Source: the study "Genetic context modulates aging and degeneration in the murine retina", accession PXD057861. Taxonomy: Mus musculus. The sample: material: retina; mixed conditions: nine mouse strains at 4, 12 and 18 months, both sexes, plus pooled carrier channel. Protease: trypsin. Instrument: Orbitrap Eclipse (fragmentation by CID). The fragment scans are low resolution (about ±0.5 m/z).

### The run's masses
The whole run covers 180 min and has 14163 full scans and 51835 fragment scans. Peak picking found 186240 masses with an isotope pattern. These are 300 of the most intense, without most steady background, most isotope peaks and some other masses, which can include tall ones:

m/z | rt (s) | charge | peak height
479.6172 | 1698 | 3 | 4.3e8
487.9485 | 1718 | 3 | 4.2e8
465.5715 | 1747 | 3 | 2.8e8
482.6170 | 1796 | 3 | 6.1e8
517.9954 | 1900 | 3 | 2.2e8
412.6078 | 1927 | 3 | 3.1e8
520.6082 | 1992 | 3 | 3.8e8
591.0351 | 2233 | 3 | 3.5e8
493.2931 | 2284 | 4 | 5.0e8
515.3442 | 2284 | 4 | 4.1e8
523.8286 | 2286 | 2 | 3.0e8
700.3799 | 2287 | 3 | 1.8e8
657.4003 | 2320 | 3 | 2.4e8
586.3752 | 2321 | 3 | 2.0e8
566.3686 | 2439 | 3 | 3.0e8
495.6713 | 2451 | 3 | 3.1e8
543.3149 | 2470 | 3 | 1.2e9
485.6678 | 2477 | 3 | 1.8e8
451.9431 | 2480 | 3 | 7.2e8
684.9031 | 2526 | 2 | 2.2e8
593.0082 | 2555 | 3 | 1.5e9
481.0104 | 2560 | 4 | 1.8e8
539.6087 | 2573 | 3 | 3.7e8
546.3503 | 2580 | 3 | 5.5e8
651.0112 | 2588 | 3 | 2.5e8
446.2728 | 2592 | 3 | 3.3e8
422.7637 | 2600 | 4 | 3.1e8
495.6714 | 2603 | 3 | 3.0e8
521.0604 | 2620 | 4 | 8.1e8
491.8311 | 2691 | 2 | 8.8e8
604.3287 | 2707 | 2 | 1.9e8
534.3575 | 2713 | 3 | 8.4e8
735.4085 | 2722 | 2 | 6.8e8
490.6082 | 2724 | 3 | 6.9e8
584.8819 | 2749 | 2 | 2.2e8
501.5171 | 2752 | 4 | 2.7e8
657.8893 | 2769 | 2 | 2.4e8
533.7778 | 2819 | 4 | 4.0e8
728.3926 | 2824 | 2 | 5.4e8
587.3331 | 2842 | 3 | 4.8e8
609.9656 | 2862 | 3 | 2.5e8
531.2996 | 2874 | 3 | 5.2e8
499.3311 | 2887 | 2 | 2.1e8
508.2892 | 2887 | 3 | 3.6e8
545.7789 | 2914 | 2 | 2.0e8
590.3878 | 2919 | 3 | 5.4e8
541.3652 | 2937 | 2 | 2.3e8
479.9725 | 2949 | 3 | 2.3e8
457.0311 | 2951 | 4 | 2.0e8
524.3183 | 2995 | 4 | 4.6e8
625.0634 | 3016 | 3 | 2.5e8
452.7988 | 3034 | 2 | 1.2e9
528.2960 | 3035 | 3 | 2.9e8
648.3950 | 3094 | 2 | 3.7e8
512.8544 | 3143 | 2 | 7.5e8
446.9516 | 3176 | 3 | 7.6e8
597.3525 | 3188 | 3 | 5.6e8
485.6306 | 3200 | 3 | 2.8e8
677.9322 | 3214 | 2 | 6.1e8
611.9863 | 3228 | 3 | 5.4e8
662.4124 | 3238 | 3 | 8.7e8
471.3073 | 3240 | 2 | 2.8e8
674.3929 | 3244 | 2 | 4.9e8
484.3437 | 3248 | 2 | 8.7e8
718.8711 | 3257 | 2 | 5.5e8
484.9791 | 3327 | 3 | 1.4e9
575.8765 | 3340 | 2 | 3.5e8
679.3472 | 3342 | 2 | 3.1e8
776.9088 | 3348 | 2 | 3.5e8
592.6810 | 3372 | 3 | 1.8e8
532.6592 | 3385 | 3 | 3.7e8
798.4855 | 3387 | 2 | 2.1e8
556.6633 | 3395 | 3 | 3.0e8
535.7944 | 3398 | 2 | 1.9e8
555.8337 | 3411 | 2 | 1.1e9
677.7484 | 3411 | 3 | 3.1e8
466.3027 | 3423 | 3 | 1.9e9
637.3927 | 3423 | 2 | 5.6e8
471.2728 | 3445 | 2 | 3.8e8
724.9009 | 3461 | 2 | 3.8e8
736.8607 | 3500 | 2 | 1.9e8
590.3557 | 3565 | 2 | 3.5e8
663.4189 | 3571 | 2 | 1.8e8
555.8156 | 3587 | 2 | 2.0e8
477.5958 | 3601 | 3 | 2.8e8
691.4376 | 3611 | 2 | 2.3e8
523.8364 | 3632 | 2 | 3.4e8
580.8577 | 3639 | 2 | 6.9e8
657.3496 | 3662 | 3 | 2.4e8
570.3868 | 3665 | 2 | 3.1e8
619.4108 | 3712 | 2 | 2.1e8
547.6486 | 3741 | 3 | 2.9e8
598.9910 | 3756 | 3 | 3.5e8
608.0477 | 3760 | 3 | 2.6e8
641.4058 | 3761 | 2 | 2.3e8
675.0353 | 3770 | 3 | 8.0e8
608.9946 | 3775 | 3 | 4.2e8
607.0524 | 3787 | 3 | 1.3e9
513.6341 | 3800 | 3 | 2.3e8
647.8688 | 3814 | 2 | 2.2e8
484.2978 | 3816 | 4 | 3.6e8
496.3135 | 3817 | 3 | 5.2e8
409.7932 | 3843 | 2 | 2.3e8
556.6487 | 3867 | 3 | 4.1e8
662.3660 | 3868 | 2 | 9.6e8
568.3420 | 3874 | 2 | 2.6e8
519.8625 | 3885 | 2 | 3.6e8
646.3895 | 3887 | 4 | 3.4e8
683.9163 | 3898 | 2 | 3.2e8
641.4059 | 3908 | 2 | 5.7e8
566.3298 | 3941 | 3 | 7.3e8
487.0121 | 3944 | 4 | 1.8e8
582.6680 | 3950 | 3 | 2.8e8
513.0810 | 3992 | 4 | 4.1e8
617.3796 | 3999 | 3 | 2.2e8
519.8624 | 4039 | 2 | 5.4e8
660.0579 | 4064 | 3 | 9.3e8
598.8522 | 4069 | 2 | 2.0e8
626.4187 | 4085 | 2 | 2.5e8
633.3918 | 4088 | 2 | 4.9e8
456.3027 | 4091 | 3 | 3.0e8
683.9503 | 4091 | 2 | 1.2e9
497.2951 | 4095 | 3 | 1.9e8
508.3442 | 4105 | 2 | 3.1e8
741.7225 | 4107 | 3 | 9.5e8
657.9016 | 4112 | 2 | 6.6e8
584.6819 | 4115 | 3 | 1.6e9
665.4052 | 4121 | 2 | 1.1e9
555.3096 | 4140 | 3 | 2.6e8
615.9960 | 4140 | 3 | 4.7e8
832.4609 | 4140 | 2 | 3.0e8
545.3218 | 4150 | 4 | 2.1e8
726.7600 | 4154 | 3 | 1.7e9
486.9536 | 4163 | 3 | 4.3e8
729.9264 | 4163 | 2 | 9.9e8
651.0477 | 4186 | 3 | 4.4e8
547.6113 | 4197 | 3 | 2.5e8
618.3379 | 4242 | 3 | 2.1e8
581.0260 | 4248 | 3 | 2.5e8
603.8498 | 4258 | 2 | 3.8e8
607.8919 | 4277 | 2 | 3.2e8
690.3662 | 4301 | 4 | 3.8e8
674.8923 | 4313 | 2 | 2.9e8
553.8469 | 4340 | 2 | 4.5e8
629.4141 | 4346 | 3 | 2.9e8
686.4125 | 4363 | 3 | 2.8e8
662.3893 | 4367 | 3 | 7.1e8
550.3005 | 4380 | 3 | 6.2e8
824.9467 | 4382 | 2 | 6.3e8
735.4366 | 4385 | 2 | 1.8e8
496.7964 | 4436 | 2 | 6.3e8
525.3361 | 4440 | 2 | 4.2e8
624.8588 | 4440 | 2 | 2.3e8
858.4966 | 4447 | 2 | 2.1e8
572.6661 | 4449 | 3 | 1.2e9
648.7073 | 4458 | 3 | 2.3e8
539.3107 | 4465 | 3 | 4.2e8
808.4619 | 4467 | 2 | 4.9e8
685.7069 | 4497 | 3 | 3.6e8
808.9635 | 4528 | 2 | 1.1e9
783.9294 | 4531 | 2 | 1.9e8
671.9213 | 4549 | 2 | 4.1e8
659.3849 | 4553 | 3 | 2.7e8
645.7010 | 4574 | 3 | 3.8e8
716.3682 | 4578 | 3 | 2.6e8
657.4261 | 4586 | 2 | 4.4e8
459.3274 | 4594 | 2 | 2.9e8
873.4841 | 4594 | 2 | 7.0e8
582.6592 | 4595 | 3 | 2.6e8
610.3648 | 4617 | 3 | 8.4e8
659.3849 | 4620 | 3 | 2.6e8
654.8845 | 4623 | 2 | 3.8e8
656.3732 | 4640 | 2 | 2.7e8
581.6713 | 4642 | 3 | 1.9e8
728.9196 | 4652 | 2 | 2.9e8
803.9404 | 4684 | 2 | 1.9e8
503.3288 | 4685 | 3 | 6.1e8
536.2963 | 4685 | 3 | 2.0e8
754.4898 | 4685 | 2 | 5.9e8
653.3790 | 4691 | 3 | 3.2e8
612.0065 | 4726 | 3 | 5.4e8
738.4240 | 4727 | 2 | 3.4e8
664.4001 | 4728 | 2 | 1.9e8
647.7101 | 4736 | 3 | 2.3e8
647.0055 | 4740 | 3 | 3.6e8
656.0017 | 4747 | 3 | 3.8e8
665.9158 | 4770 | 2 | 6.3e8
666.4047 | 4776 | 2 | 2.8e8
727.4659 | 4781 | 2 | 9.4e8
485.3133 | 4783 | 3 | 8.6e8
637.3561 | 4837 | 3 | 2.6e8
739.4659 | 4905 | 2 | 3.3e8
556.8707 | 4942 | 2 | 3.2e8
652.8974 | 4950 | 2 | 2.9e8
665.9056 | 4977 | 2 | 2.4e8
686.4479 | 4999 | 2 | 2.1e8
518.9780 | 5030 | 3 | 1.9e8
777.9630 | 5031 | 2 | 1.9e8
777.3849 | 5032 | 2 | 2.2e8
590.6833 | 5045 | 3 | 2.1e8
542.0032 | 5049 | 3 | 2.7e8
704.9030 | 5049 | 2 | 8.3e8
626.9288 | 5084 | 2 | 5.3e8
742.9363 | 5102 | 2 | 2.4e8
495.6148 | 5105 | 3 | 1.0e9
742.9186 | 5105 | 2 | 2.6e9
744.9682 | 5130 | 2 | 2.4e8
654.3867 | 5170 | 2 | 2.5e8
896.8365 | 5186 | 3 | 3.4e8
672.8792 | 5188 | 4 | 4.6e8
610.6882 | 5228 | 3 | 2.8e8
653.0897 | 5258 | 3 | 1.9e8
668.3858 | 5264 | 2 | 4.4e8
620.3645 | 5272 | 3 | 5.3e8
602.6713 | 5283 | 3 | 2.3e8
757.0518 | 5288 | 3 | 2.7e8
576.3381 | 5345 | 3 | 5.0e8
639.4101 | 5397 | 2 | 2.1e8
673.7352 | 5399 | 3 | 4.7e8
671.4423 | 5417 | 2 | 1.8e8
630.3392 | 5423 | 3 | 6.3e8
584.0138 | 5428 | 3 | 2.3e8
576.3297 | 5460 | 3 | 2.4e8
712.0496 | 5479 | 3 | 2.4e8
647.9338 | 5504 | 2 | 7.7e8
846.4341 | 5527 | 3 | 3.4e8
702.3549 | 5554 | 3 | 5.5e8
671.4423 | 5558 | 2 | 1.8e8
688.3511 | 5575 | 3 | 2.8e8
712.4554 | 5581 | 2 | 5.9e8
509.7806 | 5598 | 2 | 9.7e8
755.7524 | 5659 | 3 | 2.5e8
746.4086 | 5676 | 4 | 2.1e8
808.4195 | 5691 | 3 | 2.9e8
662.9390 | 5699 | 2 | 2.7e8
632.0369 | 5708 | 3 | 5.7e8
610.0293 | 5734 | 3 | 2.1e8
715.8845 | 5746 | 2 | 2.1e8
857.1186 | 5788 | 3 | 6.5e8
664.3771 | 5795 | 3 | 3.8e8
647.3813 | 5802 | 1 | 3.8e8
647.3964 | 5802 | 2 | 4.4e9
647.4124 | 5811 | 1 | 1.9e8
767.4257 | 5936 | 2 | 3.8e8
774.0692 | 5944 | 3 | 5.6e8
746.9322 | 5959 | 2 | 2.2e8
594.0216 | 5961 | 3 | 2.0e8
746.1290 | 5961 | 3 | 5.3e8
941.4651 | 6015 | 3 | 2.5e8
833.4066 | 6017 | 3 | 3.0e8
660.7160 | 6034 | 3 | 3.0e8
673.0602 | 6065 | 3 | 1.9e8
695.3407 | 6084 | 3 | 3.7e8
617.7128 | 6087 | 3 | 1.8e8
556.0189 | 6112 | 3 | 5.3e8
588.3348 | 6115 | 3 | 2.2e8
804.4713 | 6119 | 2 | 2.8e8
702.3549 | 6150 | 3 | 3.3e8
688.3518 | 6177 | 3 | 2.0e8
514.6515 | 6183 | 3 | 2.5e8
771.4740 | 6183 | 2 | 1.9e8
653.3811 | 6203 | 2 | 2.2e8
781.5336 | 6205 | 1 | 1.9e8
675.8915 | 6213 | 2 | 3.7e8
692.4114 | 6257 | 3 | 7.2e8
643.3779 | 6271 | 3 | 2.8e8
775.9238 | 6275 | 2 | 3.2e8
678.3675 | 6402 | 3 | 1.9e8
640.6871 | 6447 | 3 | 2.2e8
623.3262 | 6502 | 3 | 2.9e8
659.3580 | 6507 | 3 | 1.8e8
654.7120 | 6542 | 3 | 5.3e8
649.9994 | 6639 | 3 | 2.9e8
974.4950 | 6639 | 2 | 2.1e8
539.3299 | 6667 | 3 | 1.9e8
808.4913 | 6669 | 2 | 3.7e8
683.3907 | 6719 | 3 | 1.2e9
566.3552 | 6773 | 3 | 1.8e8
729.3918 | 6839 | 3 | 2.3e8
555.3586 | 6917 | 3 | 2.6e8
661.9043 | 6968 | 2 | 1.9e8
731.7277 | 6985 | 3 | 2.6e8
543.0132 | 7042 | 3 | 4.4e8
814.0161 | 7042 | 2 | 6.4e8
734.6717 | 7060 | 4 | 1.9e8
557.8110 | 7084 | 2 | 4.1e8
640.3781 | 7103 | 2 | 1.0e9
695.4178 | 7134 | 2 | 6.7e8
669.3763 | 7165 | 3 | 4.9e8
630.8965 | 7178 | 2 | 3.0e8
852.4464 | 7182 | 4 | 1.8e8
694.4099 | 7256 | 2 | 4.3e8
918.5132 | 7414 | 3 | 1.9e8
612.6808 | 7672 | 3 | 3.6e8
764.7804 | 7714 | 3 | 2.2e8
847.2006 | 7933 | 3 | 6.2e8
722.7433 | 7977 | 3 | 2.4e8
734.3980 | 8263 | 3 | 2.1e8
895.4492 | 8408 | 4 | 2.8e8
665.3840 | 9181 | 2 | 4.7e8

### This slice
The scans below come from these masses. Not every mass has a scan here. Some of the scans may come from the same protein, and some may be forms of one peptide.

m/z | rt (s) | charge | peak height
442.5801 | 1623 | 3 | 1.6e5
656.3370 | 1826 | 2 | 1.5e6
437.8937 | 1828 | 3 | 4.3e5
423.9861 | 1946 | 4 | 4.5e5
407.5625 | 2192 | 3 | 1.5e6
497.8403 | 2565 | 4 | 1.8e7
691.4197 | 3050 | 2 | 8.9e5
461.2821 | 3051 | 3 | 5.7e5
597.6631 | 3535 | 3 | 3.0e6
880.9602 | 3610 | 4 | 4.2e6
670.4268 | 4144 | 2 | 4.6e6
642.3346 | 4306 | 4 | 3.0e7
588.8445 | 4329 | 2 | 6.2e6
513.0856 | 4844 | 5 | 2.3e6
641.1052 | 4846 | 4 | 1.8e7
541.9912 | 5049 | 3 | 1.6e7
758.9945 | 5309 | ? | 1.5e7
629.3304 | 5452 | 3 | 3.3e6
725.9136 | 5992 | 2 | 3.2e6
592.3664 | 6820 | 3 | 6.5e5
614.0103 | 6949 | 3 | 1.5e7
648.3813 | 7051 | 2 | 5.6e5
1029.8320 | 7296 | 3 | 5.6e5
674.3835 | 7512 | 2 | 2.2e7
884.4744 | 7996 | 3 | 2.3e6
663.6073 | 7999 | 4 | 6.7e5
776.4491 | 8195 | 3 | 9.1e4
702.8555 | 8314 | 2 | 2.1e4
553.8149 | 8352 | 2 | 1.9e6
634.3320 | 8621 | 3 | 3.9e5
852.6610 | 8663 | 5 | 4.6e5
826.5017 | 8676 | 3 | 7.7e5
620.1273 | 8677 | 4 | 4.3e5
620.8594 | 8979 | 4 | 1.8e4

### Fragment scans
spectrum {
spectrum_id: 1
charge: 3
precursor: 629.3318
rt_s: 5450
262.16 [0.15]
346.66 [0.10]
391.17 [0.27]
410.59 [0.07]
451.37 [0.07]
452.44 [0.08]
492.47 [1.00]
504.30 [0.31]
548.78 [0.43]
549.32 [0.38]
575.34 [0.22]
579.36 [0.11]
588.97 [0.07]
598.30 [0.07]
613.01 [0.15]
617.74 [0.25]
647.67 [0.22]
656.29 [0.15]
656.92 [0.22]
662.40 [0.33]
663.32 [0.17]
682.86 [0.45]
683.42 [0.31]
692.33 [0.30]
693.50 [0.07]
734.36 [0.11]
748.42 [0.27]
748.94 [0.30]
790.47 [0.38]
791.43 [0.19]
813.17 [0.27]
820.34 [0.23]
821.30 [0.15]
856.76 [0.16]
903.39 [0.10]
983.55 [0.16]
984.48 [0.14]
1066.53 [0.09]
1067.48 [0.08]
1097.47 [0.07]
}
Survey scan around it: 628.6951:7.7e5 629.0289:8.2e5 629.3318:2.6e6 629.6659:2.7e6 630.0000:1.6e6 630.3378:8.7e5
Matched peaks: 262.16: y2, 391.17: y3, 504.30: y4, 575.34: y5, 662.40: y6, 790.47: y7, 903.39: y8, 452.44: y8++, 1066.53: y9, 598.30: y10++, 682.86: y12++, 579.36: b3, 692.33: b4, 820.34: b5, 983.55: b6, 492.47: b6++, 548.78: b7++, 613.01: b8++, 656.29: b9++, 748.42: b11++, 813.17: b12++, 856.76: b13++, 588.97: y10-H2O++, 663.32: y6 isotope, 693.50: b4 isotope, 791.43: y7 isotope, 821.30: b5 isotope
Match: (tmtpro)-C(cam)GGIQYLQSAIESR [99%]
Protein: Unconventional myosin-VI (Myo6, Q64331)

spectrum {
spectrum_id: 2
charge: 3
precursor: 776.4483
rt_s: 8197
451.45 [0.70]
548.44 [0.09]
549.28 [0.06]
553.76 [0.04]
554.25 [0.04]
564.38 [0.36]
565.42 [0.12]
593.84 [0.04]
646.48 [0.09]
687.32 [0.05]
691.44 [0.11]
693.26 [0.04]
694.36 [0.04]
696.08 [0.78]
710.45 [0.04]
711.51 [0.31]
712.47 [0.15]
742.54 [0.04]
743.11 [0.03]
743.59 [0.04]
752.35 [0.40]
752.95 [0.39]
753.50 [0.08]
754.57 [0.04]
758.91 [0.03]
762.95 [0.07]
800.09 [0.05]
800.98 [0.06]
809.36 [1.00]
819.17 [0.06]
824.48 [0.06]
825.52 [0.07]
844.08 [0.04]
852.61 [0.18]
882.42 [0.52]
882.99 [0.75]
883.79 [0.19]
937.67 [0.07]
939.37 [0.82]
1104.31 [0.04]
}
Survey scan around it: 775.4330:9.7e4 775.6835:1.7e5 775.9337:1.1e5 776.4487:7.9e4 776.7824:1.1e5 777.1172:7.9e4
Matched peaks: 451.45: y1, 564.38: y2, 711.51: y3, 824.48: y4, 937.67: y5, 553.76: b7++, 646.48: b9++, 696.08: b10++, 752.35: b11++, 809.36: b12++, 882.42: b13++, 939.37: b14++, 800.09: b12-H2O++, 565.42: y2 isotope, 712.47: y3 isotope
Match: (tmtpro)-GLDSWNEGQVLLFLK(tmtpro) [90%]
Protein: Sulfhydryl oxidase 2 (Qsox2, Q3TMX7)

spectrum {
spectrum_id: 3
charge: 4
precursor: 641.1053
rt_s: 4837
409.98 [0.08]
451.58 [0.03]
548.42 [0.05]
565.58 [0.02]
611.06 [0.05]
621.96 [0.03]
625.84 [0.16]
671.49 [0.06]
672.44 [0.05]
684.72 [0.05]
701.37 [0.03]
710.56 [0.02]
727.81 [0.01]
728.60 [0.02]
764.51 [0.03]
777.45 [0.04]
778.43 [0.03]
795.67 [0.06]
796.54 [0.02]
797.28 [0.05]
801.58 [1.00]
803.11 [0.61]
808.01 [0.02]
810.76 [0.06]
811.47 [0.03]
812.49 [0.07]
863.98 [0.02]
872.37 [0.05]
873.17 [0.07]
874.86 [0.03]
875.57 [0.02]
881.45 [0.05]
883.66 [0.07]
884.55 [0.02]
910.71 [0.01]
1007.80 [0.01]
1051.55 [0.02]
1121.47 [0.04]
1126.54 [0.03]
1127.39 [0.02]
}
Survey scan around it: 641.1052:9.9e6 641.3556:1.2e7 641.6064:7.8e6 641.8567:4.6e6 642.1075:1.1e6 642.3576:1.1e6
Matched peaks: 548.42: y2, 671.49: y8++, 801.58: y10++, 611.06: b8++, 764.51: b10++, 872.37: b12++
Match: (tmtpro)-RPPSAFFLFC(cam)SENRPK(tmtpro) [99%]
Protein: High mobility group protein B2 (Hmgb2, P30681)

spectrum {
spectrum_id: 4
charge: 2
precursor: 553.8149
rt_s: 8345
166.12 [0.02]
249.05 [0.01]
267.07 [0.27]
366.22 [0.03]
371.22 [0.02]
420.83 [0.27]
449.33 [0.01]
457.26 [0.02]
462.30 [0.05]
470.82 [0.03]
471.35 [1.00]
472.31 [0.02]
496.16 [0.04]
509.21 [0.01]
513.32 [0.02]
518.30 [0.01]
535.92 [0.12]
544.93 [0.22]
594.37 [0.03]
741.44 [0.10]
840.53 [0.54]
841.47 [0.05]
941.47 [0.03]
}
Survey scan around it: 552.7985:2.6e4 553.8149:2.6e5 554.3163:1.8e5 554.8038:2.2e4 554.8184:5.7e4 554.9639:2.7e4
Matched peaks: 166.12: y1, 267.07: y2, 366.22: y3, 513.32: y4, 594.37: b3, 741.44: b4, 840.53: b5, 941.47: b6, 544.93: p-H2O++, 841.47: b5 isotope
Match: (tmtpro)-AFAFVTF [99%]
Protein: TAR DNA-binding protein 43 (Tardbp, Q921F2)

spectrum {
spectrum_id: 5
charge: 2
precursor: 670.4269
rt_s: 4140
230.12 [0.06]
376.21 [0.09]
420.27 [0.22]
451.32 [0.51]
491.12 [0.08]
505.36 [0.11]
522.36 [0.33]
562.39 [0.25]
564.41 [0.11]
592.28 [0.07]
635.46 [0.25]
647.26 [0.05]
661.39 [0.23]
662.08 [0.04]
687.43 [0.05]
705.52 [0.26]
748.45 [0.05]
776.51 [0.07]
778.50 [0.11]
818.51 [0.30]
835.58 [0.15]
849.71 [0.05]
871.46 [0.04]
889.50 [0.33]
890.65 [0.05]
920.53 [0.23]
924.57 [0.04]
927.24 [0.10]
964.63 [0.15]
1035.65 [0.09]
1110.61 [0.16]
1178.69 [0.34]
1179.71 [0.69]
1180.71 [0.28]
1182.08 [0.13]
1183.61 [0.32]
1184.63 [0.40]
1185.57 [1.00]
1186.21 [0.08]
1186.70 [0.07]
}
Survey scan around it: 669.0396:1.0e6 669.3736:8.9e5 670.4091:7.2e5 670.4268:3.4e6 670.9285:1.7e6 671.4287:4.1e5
Matched peaks: 451.32: y1, 522.36: y2, 635.46: y3, 748.45: y4, 835.58: y5, 964.63: y6, 376.21: b1, 505.36: b2, 592.28: b3, 705.52: b4, 818.51: b5, 889.50: b6, 687.43: b4-H2O, 871.46: b6-H2O, 564.41: a3, 661.39: p-H2O++, 890.65: b6 isotope
Match: (tmtpro)-AESLIAK(tmtpro) [99%]
Protein: T-complex protein 1 subunit beta (Cct2, P80314)

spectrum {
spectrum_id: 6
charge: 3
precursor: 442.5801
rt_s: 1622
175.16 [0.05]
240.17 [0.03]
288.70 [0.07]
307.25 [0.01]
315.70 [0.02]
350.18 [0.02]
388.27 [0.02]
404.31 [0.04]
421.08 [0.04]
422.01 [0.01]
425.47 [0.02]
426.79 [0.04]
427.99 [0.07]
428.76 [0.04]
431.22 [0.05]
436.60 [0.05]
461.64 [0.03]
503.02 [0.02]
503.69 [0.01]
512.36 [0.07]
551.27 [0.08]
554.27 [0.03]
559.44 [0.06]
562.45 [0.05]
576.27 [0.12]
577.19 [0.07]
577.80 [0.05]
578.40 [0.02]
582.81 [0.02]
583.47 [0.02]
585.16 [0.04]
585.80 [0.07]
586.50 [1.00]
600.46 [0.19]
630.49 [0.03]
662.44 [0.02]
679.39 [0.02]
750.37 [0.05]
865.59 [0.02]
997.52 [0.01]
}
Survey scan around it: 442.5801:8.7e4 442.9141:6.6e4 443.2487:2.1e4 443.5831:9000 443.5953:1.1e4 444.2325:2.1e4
Matched peaks: 175.16: y1, 404.31: y3, 551.27: y4, 679.39: y5, 750.37: y6, 288.70: b2++, 388.27: b4++, 512.36: b6++, 576.27: b2 or b7++
Match: (tmtpro)-RDAQFTQR [99%]
Protein: Complexin-3 (Cplx3, Q8R1B5)

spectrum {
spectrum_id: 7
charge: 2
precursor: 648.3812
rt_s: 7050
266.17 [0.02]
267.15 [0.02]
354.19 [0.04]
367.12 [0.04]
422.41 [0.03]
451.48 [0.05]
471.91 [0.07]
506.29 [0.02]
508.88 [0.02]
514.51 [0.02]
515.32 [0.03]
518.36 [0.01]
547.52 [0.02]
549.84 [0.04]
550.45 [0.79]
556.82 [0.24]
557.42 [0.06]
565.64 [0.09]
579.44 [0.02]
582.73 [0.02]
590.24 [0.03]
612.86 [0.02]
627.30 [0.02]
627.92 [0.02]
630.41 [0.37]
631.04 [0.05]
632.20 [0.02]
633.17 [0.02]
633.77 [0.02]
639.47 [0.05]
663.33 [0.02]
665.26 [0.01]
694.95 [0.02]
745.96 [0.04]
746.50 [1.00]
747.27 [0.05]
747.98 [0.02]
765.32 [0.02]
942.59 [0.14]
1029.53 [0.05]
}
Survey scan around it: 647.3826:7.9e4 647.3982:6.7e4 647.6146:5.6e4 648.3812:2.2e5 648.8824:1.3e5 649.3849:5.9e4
Matched peaks: 267.15: y2, 354.19: y3, 550.45: y5, 746.50: b5, 942.59: b7, 1029.53: b8, 639.47: p-H2O++
Match: (tmtpro)-GLSAIPVSTF [75%] or another sequence or form [25%]
Protein: Kynurenine--oxoglutarate transaminase 1 (Kyat1, Q8BTY1), if the peptide is right

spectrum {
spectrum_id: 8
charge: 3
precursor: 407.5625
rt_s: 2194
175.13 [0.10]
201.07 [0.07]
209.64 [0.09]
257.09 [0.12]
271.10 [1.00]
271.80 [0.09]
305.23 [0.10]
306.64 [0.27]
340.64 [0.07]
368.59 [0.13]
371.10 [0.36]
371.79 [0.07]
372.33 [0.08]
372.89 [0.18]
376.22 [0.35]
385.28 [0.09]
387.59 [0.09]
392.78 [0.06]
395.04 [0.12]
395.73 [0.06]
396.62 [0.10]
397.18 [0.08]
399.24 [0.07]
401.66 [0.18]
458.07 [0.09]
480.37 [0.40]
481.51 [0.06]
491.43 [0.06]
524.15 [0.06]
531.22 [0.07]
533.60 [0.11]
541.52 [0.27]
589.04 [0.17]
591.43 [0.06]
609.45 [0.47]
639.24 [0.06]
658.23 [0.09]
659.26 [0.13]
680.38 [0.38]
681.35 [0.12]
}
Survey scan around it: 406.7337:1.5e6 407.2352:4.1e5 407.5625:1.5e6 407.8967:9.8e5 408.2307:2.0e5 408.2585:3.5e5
Matched peaks: 175.13: y1, 609.45: y5, 305.23: y5++, 680.38: y6, 340.64: y6++, 541.52: b2, 271.10: b2++, 371.10: b4++, 524.15: b7++, 591.43: y5-H2O, 376.22: a1, 480.37: y4 or b6++, 401.66: p-H2O+++, 681.35: y6 isotope
Match: (tmtpro)-VHAEAFSR [95%]
Protein: Outer mitochondrial transmembrane helix translocase (Atad1, Q9D5T0)

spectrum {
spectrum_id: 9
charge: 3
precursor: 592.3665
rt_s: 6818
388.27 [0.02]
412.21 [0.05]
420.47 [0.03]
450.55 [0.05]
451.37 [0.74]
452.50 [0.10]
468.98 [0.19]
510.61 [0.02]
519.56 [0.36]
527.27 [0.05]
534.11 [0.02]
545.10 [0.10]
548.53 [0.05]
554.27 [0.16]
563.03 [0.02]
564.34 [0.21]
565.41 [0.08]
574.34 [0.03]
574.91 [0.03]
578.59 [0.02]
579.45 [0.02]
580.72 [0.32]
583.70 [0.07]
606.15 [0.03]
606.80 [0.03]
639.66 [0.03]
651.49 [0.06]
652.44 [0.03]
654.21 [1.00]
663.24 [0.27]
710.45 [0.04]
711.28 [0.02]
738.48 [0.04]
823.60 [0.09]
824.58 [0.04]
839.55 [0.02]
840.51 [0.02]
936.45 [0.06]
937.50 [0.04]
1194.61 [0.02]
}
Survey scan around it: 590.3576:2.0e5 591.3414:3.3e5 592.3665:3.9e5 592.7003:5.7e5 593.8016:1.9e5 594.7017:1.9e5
Matched peaks: 451.37: y1, 651.49: y3, 738.48: y4, 839.55: y5, 420.47: y5++, 710.45: b3, 823.60: b4, 468.98: b5++, 519.56: b6++, 563.03: b7++, 663.24: b9++, 554.27: b7-H2O++ or b7-NH3++, 564.34: y2 or b2-NH3, 654.21: y9++ or b9-H2O++, 452.50: y1 isotope, 652.44: y3 isotope, 711.28: b3 isotope, 824.58: b4 isotope
Match: (tmtpro)-YIEIITSSIK(tmtpro) [99%]
Protein: Protein BRICK1 (Brk1, Q91VR8)

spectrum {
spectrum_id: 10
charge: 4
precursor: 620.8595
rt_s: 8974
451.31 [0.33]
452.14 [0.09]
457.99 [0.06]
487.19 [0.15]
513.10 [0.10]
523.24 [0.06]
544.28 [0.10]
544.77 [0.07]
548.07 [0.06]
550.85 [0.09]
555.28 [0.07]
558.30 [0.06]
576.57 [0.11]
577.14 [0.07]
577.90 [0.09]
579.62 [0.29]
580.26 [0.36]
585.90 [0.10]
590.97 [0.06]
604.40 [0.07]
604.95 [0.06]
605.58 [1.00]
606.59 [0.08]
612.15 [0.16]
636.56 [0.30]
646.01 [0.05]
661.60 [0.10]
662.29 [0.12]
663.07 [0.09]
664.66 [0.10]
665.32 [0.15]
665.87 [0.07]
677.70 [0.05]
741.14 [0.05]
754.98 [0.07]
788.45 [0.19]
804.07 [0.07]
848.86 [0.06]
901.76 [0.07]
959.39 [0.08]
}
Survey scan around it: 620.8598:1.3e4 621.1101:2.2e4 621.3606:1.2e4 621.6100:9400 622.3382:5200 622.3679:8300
Matched peaks: 451.31: y1, 605.58: y8++, 662.29: y9++, 754.98: y11++, 788.45: b4, 580.26: b8++, 636.56: b9++, 665.32: b10++, 452.14: y1 isotope
Match: (tmtpro)-ELLQLADALGPSIC(cam)MLK(tmtpro) [90%]
Protein: Uridine 5'-monophosphate synthase (Umps, P13439)

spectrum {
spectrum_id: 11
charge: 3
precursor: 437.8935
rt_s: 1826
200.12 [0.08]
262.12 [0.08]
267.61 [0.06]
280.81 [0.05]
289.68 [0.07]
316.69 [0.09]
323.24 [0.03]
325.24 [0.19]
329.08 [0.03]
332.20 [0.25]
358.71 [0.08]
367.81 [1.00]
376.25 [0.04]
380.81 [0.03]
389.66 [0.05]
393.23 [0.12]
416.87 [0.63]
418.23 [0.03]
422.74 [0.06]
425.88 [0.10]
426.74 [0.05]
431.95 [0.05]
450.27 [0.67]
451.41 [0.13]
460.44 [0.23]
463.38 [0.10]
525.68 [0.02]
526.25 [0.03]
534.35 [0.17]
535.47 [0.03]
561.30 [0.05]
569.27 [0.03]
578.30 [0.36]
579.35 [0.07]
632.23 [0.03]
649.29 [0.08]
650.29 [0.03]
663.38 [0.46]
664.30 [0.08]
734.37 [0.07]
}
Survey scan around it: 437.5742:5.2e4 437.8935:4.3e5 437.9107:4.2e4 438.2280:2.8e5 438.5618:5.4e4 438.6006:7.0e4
Matched peaks: 262.12: y2, 393.23: y3, 450.27: y4, 578.30: y5, 289.68: y5++, 649.29: y6, 325.24: y6++, 389.66: y7++, 463.38: b2, 534.35: b3, 663.38: b4, 332.20: b4++, 734.37: b5, 367.81: b5++, 460.44: b7++, 569.27: b9++, 376.25: y3-NH3, 358.71: b5-H2O++, 422.74: b6-H2O++, 451.41: y4 isotope, 535.47: b3 isotope, 579.35: y5 isotope, 650.29: y6 isotope, 664.30: b4 isotope
Match: (tmtpro)-SAAEAQGMSR [99%]
Protein: Complexin-3 (Cplx3, Q8R1B5)

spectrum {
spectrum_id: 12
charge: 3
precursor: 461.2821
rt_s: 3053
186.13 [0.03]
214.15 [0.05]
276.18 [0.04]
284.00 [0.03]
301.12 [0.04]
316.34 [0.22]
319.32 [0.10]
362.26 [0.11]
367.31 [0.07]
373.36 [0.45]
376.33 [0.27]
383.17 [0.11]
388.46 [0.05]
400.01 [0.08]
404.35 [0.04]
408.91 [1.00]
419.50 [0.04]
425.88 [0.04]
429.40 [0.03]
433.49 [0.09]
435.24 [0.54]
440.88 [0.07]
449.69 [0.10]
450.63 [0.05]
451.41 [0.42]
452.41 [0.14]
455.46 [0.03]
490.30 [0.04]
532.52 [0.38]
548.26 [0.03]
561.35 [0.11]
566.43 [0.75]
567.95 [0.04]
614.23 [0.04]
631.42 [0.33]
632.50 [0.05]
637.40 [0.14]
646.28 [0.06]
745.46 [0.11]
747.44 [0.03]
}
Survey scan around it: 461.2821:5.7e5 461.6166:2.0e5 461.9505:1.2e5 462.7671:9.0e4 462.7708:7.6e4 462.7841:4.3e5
Matched peaks: 451.41: y1, 566.43: y2, 637.40: y3, 319.32: y3++, 425.88: y5++, 404.35: b1, 532.52: b3, 631.42: b4, 316.34: b4++, 745.46: b5, 373.36: b5++, 408.91: b6++, 376.33: a1 or y4++, 433.49: a2 or y1-H2O, 452.41: y1 isotope, 632.50: b4 isotope
Match: (tmtpro)-VGAVNADK(tmtpro) [99%]
Protein: Protein disulfide-isomerase A6 (Pdia6, Q922R8)

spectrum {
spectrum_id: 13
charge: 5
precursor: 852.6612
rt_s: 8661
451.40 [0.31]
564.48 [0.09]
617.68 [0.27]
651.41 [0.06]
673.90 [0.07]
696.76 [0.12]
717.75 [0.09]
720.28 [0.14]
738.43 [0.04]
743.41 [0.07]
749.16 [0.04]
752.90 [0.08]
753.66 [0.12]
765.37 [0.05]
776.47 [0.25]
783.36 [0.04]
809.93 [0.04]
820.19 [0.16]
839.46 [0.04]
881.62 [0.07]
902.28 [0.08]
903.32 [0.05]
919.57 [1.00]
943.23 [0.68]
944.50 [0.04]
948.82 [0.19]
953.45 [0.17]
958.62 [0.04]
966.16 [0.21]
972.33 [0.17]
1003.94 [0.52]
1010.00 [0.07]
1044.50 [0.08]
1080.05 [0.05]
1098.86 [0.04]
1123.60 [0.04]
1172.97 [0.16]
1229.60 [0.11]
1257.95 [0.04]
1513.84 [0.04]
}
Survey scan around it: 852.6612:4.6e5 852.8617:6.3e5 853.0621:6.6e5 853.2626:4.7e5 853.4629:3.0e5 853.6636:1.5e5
Matched peaks: 451.40: y1, 564.48: y2, 651.41: y3, 738.43: y4, 617.68: y9++, 673.90: y10++, 717.75: y11++, 752.90: y12++, 902.28: y15++, 958.62: y16++, 1172.97: b15++, 1229.60: b16++, 1257.95: b17++, 1513.84: b22++
Match: (tmtpro)-MIEEDTEEEEDK(tmtpro)ASVLGQLASLPGLDLSSLK(tmtpro) [99%]
Protein: Complexin-3 (Cplx3, Q8R1B5)

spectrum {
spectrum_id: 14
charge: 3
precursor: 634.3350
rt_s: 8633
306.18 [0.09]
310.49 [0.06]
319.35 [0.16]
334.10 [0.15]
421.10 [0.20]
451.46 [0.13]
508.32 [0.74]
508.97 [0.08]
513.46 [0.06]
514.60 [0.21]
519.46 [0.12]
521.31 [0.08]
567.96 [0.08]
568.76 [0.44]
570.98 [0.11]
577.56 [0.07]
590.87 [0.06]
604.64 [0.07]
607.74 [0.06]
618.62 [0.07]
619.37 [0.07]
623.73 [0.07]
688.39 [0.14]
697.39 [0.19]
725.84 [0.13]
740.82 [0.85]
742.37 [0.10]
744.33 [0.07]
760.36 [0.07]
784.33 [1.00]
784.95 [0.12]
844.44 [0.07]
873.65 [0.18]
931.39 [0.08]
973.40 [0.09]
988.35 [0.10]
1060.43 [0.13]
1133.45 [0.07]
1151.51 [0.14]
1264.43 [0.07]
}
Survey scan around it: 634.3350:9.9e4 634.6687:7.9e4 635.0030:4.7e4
Matched peaks: 451.46: y1, 508.32: y2, 319.35: y3++, 740.82: y10++, 784.33: y11++, 334.10: b3, 421.10: b4, 760.36: b7, 988.35: b9, 1151.51: b10, 697.39: b12++, 725.84: b13++, 742.37: b7-H2O, 1133.45: b10-H2O, 623.73: b11-H2O++, 688.39: b12-H2O++, 306.18: a3
Match: (ac)-SGFSPELIDYLEGK(tmtpro) [99%]
Protein: General transcription factor IIIC, polypeptide 3 (Gtf3c3, Q3TMP1)

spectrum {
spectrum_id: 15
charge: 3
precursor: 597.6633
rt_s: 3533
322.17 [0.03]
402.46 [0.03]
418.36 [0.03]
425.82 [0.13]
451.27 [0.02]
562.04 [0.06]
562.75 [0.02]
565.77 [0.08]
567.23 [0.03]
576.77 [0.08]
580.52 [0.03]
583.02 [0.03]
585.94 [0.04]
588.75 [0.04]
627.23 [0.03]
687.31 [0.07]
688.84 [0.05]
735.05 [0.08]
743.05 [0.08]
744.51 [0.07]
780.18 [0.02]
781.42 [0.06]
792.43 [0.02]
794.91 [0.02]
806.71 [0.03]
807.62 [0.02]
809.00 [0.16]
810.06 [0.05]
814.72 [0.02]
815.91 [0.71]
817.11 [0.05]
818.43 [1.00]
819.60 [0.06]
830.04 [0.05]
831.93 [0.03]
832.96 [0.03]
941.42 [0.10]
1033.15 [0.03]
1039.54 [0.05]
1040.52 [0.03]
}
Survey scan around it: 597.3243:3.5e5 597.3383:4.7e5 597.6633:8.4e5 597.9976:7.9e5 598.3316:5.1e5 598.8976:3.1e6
Matched peaks: 425.82: y4++, 941.42: b5, 744.51: b7++, 809.00: b8++
Match: (tmtpro)-LFC(cam)TDK(tmtpro)NER [99%]
Protein: Protein argonaute-2 (Ago2, Q8CJG0)

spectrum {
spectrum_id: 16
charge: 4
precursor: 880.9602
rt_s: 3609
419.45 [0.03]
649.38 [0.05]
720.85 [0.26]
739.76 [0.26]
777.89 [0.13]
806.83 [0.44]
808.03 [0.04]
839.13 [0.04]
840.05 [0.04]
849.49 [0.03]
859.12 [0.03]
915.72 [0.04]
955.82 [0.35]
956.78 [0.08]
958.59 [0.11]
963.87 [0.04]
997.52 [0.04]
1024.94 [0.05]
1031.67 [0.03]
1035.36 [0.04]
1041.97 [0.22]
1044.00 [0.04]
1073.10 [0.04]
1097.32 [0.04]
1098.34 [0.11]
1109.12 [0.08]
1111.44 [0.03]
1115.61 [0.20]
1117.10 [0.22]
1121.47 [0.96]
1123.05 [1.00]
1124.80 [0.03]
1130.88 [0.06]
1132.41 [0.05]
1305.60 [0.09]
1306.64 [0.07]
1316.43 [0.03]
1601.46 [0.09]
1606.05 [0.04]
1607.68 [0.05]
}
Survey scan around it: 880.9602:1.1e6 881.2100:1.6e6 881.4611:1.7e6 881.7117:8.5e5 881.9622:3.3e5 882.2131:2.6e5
Matched peaks: 649.38: y6, 849.49: y8, 720.85: y11++, 806.83: y13++, 739.76: y16+++, 840.05: y19+++, 1316.43: y21++, 915.72: y22+++, 419.45: b1, 1305.60: b11, 955.82: b14++, 1041.97: b16++, 958.59: b21+++, 777.89: y17+++ or y12++, 1306.64: b11 isotope
Match: (tmtpro)-NLTGSLGGGEDK(tmtpro)GDGDK(tmtpro)SAAEAQGMSR [99%]
Protein: Complexin-3 (Cplx3, Q8R1B5)

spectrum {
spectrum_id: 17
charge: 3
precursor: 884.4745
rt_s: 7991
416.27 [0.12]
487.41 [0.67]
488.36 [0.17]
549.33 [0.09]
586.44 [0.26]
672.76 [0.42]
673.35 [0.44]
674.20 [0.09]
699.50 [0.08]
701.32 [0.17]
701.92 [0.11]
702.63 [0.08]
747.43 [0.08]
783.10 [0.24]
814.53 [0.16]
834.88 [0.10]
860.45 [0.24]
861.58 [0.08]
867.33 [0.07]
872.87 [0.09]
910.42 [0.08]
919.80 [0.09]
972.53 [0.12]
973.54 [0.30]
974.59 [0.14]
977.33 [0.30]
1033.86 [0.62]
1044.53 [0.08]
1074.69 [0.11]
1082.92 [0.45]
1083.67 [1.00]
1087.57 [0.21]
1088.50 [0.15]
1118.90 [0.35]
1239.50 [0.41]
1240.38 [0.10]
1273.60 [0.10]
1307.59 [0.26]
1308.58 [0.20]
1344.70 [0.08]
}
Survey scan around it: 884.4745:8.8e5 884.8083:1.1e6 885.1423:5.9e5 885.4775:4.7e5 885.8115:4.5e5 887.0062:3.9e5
Matched peaks: 416.27: y3, 487.41: y4, 586.44: y5, 699.50: y6, 814.53: y7, 972.53: y9, 1087.57: y10, 1307.59: y12, 549.33: b2, 747.43: b4, 860.45: b5, 973.54: b6, 1044.53: b7, 1273.60: b9, 1344.70: b10, 701.32: b11++, 783.10: b12++, 919.80: b15++, 977.33: b16++, 1033.86: b17++, 1082.92: b18++, 1118.90: b19++, 1239.50: b21++, 867.33: y8-H2O, 910.42: b15-H2O++, 488.36: y4 isotope, 861.58: b5 isotope, 974.59: b6 isotope, 1088.50: y10 isotope, 1308.58: y12 isotope
Match: (tmtpro)-MLPTIIADNAGYDSADLVAQLR [99%]
Protein: T-complex protein 1 subunit beta (Cct2, P80314)

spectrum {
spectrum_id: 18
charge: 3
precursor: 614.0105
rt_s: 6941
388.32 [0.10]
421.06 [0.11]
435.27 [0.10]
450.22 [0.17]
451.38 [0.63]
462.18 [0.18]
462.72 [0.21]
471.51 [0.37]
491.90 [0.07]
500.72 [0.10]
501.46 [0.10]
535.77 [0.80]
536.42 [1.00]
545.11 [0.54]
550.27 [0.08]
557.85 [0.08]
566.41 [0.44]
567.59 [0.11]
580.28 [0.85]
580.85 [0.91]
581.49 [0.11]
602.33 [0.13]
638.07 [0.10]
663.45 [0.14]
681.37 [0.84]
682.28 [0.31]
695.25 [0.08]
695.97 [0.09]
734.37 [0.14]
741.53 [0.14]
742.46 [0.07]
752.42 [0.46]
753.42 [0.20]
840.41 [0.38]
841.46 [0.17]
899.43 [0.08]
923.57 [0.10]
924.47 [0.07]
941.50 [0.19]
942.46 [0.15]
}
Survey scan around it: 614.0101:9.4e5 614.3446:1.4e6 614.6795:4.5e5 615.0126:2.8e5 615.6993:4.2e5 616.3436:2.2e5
Relative to scan 4, the neutral mass is about 733.39 Da heavier. The peaks in common include that scan's b4, b5 and b6. Moved by the same mass: scan 4's y1 to 899.43 (y5 here).
Matched peaks: 451.38: y1, 681.37: y3, 752.42: y4, 899.43: y5, 450.22: y5++, 500.72: y6++, 550.27: y7++, 741.53: b4, 840.41: b5, 421.06: b5++, 941.50: b6, 471.51: b6++, 545.11: b7++, 580.28: b8++, 638.07: b9++, 695.25: b10++, 663.45: y3-H2O, 734.37: y4-H2O, 491.90: y6-H2O++, 923.57: b6-H2O, 535.77: b7-H2O++, 566.41: y2 or a3, 682.28: y3 isotope, 742.46: b4 isotope, 753.42: y4 isotope, 841.46: b5 isotope, 924.47: b6-H2O isotope
Match: (tmtpro)-AFAFVTFADDK(tmtpro) [99%]
Protein: TAR DNA-binding protein 43 (Tardbp, Q921F2)

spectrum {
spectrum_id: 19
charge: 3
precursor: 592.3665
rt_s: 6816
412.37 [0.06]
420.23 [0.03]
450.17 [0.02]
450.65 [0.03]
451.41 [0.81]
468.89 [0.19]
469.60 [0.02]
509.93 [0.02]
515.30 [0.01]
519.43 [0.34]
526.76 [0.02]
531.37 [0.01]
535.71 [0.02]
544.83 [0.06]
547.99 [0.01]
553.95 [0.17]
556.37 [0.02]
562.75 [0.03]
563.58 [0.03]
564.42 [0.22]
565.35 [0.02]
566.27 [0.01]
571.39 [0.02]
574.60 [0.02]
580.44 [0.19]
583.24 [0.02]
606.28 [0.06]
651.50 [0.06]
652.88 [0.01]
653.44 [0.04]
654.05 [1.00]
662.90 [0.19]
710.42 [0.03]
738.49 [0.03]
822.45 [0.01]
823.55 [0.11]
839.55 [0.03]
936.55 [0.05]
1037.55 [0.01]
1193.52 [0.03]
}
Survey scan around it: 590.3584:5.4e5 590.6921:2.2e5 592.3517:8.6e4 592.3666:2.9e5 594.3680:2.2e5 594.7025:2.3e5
The same precursor as scan 9 and at about the same time. The peaks in common include that scan's b5++, b6++, b9++, y1, y3, y4, y5 and y5++.
Matched peaks: 451.41: y1, 564.42: y2, 651.50: y3, 738.49: y4, 839.55: y5, 420.23: y5++, 710.42: b3, 823.55: b4, 936.55: b5, 468.89: b5++, 1037.55: b6, 519.43: b6++, 606.28: b8++, 662.90: b9++, 553.95: b7-H2O++, 654.05: b9-H2O++, 565.35: y2 isotope
Match: (tmtpro)-YIEIITSSIK(tmtpro) [99%]
Protein: Protein BRICK1 (Brk1, Q91VR8)

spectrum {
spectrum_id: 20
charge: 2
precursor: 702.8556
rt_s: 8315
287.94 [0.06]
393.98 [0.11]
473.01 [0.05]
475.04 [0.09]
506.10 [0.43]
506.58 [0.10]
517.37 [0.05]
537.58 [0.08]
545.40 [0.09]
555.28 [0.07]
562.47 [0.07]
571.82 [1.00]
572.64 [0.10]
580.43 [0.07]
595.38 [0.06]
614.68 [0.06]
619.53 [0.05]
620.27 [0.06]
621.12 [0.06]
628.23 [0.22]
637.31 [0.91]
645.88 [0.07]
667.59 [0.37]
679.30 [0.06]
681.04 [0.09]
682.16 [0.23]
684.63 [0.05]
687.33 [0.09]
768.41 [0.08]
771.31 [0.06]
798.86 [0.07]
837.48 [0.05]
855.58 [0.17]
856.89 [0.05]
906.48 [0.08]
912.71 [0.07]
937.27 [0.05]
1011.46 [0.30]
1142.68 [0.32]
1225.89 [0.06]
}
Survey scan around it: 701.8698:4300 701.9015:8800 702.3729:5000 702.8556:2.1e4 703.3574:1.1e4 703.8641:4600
Matched peaks: 393.98: y3, 637.31: y6, 768.41: b4, 912.71: b6, 1011.46: b7, 1142.68: b8, 619.53: y6-H2O, 855.58: b5 or y8
Match: (tmtpro)-MNAFSGVMML [99%]
Protein: Ethylmalonyl-CoA decarboxylase (Echdc1, Q9D9V3)

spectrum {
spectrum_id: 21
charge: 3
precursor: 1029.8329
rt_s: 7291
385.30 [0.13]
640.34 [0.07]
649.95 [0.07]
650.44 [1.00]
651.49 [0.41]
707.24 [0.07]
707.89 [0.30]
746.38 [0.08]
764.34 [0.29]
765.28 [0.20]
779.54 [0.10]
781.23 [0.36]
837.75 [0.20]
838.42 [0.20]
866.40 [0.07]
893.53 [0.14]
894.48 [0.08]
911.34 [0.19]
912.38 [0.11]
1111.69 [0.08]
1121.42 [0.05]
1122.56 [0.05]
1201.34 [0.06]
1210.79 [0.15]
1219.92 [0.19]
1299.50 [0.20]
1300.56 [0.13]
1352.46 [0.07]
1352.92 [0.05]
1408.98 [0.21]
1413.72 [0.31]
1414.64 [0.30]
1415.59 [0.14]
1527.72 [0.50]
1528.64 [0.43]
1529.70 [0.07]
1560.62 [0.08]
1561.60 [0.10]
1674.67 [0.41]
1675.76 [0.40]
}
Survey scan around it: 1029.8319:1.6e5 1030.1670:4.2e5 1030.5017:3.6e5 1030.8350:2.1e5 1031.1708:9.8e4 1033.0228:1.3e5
Matched peaks: 385.30: y3, 650.44: y6, 779.54: y7, 1413.72: y13, 707.24: y13++, 781.23: y14++, 640.34: b3, 1299.50: b9, 1527.72: b11, 764.34: b11++, 1674.67: b12, 1111.69: b17++, 1219.92: b19++, 1352.46: b22++, 1408.98: b23++, 649.95: y12-H2O++, 1210.79: b19-H2O++, 837.75: y15++ or b12++, 651.49: y6 isotope, 1300.56: b9 isotope, 1528.64: b11 isotope, 1675.76: b12 isotope
Match: (tmtpro)-TSFDQDSDVDIFPSDFTSEPPALPR [90%]
Protein: DNA topoisomerase 2-beta (Top2b, Q64511)

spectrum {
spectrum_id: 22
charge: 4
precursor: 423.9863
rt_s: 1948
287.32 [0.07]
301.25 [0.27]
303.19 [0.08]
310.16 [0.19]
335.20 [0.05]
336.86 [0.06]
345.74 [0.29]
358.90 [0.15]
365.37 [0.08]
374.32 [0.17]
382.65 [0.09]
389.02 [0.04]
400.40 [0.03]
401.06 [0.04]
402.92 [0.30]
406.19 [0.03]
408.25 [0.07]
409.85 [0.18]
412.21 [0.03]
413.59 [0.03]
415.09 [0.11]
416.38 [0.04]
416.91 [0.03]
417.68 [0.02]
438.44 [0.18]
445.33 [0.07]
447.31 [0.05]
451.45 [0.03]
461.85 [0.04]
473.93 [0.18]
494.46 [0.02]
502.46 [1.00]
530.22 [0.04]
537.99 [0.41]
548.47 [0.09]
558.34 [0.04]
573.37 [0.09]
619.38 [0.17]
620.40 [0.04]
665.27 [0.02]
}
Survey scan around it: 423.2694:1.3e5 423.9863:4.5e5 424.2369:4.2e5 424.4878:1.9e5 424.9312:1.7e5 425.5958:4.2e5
Matched peaks: 402.92: y8++, 438.44: y9++, 502.46: y11++, 537.99: y12++, 573.37: y13++, 382.65: y13+++, 447.31: b2, 548.47: b3, 619.38: b4, 374.32: y7++ or b6++, 473.93: y10++ or b9++, 620.40: b4 isotope
Match: (tmtpro)-AATAAGAAGLAGGHHR [99%]
Protein: General transcription factor IIE subunit 1 (Gtf2e1, Q9D0D5)

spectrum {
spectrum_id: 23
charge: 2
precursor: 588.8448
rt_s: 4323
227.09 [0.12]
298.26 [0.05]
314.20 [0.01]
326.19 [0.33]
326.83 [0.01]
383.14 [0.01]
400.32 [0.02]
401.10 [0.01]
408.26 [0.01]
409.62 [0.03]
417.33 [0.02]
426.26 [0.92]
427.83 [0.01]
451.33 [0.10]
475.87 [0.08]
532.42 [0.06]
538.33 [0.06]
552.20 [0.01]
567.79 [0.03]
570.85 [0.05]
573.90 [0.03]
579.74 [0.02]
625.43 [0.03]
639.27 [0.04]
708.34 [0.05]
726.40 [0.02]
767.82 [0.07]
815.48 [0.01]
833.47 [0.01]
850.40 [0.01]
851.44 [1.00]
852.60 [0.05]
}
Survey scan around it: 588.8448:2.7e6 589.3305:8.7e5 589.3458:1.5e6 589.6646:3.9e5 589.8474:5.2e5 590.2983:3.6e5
Matched peaks: 451.33: y1, 538.33: y2, 625.43: y3, 851.44: y5, 426.26: y5++, 475.87: y6++, 532.42: y7++, 227.09: b2, 326.19: b3, 639.27: b6, 726.40: b7, 833.47: y5-H2O, 417.33: y5-H2O++, 708.34: b7-H2O, 298.26: a3, 579.74: p-H2O++, 852.60: y5 isotope
Match: (ac)-ALVPESSK(tmtpro) [99%]
Protein: LBH domain containing 1 (Lbhd1, A0A087WPA0)

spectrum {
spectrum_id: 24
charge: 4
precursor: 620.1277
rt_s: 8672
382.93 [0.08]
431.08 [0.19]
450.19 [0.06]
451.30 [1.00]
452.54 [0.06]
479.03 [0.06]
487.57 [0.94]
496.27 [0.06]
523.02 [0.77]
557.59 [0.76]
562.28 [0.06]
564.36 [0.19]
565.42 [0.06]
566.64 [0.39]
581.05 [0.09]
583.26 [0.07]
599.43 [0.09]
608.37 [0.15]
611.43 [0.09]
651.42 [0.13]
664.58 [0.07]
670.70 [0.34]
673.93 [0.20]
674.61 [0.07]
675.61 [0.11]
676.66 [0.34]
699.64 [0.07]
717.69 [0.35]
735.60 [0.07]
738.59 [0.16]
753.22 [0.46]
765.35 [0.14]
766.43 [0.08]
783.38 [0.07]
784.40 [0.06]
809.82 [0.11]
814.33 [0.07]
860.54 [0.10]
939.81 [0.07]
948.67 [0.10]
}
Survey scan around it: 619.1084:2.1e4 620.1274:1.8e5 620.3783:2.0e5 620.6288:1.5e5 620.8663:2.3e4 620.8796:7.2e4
Compared with scan 13, the neutral mass is about 1781.79 Da lighter. Recurring here: scan 13's y1, y2, y3, y4, y10++, y11++ and y12++.
Matched peaks: 451.30: y1, 564.36: y2, 651.42: y3, 738.59: y4, 673.93: y10++, 717.69: y11++, 753.22: y12++, 809.82: y13++, 562.28: b3, 860.54: b6, 523.02: b8++, 566.64: b9++, 608.37: y9-H2O++, 557.59: b9-H2O++, 948.67: b17-H2O++ or y6-H2O, 565.42: y2 isotope
Match: (tmtpro)-ASVLGQLASLPGLDLSSLK(tmtpro) [99%]
Protein: Complexin-3 (Cplx3, Q8R1B5)

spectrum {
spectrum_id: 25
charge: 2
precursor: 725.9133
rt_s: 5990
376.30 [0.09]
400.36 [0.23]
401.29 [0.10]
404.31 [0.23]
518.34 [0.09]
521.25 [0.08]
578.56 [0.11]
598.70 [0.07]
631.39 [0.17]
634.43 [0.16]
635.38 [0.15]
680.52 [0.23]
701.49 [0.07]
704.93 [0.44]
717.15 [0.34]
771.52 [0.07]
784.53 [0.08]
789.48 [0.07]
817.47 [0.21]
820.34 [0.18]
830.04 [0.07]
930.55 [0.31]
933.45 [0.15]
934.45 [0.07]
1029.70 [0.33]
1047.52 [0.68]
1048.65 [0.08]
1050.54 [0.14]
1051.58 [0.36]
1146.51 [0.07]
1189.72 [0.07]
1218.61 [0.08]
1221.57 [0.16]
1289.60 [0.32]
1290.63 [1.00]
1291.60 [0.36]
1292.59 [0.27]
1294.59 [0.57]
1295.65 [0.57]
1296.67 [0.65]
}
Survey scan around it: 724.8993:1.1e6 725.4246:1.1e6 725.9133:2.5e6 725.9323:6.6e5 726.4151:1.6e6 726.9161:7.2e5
Matched peaks: 521.25: y4, 634.43: y5, 820.34: y6, 933.45: y7, 1047.52: y8, 404.31: b1, 518.34: b2, 631.39: b3, 817.47: b4, 930.55: b5, 1029.70: b6, 1189.72: b7, 376.30: a1, 789.48: a4, 717.15: p-H2O++, 934.45: y7 isotope, 1048.65: y8 isotope
Match: (tmtpro)-VNLWLVC(cam)SR [99%]
Protein: Unconventional myosin-VI (Myo6, Q64331)

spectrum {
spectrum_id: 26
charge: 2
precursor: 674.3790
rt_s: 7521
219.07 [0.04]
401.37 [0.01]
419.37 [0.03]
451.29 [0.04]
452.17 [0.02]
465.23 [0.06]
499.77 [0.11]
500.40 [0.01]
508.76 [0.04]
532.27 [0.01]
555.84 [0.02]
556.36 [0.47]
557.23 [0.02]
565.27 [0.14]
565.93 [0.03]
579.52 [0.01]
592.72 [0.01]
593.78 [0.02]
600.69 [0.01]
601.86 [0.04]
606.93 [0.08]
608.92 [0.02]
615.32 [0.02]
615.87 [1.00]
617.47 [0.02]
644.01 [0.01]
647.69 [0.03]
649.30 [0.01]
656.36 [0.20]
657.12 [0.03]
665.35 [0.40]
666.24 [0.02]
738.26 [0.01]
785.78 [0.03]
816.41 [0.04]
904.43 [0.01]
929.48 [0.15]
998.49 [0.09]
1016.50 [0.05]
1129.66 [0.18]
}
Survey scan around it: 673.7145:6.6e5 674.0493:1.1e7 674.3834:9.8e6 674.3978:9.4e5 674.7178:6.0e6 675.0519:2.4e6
Matched peaks: 219.07: y2, 419.37: y4, 816.41: b4, 929.48: b5, 1016.50: b6, 1129.66: b7, 565.27: b2-NH3, 998.49: b6-H2O, 665.35: p-H2O++
Match: (tmtpro)-YNSFISLTV [99%]
Protein: cAMP-dependent protein kinase type I-beta regulatory subunit (Prkar1b, P12849)

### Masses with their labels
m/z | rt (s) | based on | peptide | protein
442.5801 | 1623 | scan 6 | (tmtpro)-RDAQFTQR | Cplx3
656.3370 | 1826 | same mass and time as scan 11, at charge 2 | (tmtpro)-SAAEAQGMSR | Cplx3
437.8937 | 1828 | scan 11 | (tmtpro)-SAAEAQGMSR | Cplx3
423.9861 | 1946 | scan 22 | (tmtpro)-AATAAGAAGLAGGHHR | Gtf2e1
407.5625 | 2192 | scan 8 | (tmtpro)-VHAEAFSR | Atad1
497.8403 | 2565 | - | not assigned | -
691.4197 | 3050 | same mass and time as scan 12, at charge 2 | (tmtpro)-VGAVNADK(tmtpro) | Pdia6
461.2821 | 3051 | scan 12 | (tmtpro)-VGAVNADK(tmtpro) | Pdia6
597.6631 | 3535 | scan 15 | (tmtpro)-LFC(cam)TDK(tmtpro)NER | Ago2
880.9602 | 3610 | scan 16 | (tmtpro)-NLTGSLGGGEDK(tmtpro)GDGDK(tmtpro)SAAEAQGMSR | Cplx3
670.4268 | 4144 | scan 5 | (tmtpro)-AESLIAK(tmtpro) | Cct2
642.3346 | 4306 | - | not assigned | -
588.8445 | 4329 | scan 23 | (ac)-ALVPESSK(tmtpro) | Lbhd1
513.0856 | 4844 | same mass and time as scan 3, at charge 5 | (tmtpro)-RPPSAFFLFC(cam)SENRPK(tmtpro) | Hmgb2
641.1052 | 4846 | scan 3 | (tmtpro)-RPPSAFFLFC(cam)SENRPK(tmtpro) | Hmgb2
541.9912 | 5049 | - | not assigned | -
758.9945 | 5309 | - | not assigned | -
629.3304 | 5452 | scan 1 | (tmtpro)-C(cam)GGIQYLQSAIESR | Myo6
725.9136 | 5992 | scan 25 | (tmtpro)-VNLWLVC(cam)SR | Myo6
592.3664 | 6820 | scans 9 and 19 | (tmtpro)-YIEIITSSIK(tmtpro) | Brk1
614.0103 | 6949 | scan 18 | (tmtpro)-AFAFVTFADDK(tmtpro) | Tardbp
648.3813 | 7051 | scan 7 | (tmtpro)-GLSAIPVSTF (uncertain) | Kyat1, if the peptide is right
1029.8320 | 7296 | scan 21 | (tmtpro)-TSFDQDSDVDIFPSDFTSEPPALPR | Top2b
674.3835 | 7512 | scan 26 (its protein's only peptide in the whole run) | (tmtpro)-YNSFISLTV | Prkar1b (rests on one peptide)
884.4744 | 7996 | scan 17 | (tmtpro)-MLPTIIADNAGYDSADLVAQLR | Cct2
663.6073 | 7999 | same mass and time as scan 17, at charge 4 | (tmtpro)-MLPTIIADNAGYDSADLVAQLR | Cct2
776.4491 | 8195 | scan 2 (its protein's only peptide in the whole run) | (tmtpro)-GLDSWNEGQVLLFLK(tmtpro) | Qsox2 (rests on one peptide)
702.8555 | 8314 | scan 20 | (tmtpro)-MNAFSGVMML | Echdc1
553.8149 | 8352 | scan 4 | (tmtpro)-AFAFVTF | Tardbp
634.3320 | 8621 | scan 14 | (ac)-SGFSPELIDYLEGK(tmtpro) | Gtf3c3
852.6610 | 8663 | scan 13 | (tmtpro)-MIEEDTEEEEDK(tmtpro)ASVLGQLASLPGLDLSSLK(tmtpro) | Cplx3
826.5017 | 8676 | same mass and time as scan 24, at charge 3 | (tmtpro)-ASVLGQLASLPGLDLSSLK(tmtpro) | Cplx3
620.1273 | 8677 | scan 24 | (tmtpro)-ASVLGQLASLPGLDLSSLK(tmtpro) | Cplx3
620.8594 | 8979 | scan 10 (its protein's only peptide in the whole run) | (tmtpro)-ELLQLADALGPSIC(cam)MLK(tmtpro) | Umps (rests on one peptide)

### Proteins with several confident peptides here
- Scans 1 and 25: 2 peptides of Unconventional myosin-VI (Myo6, Q64331). These scans cover residues 784-792 and 1233-1246 of its 1262 residues.
- Scans 4 and 18: 2 peptides of TAR DNA-binding protein 43 (Tardbp, Q921F2). These scans cover residues 228-238 of its 414 residues.
- Scans 5 and 17: 2 peptides of T-complex protein 1 subunit beta (Cct2, P80314). These scans cover residues 113-119 and 445-466 of its 535 residues.
- Scans 6, 11, 13, 16 and 24: 5 peptides of Complexin-3 (Cplx3, Q8R1B5). These scans cover residues 15-41, 58-65 and 108-138 of its 158 residues.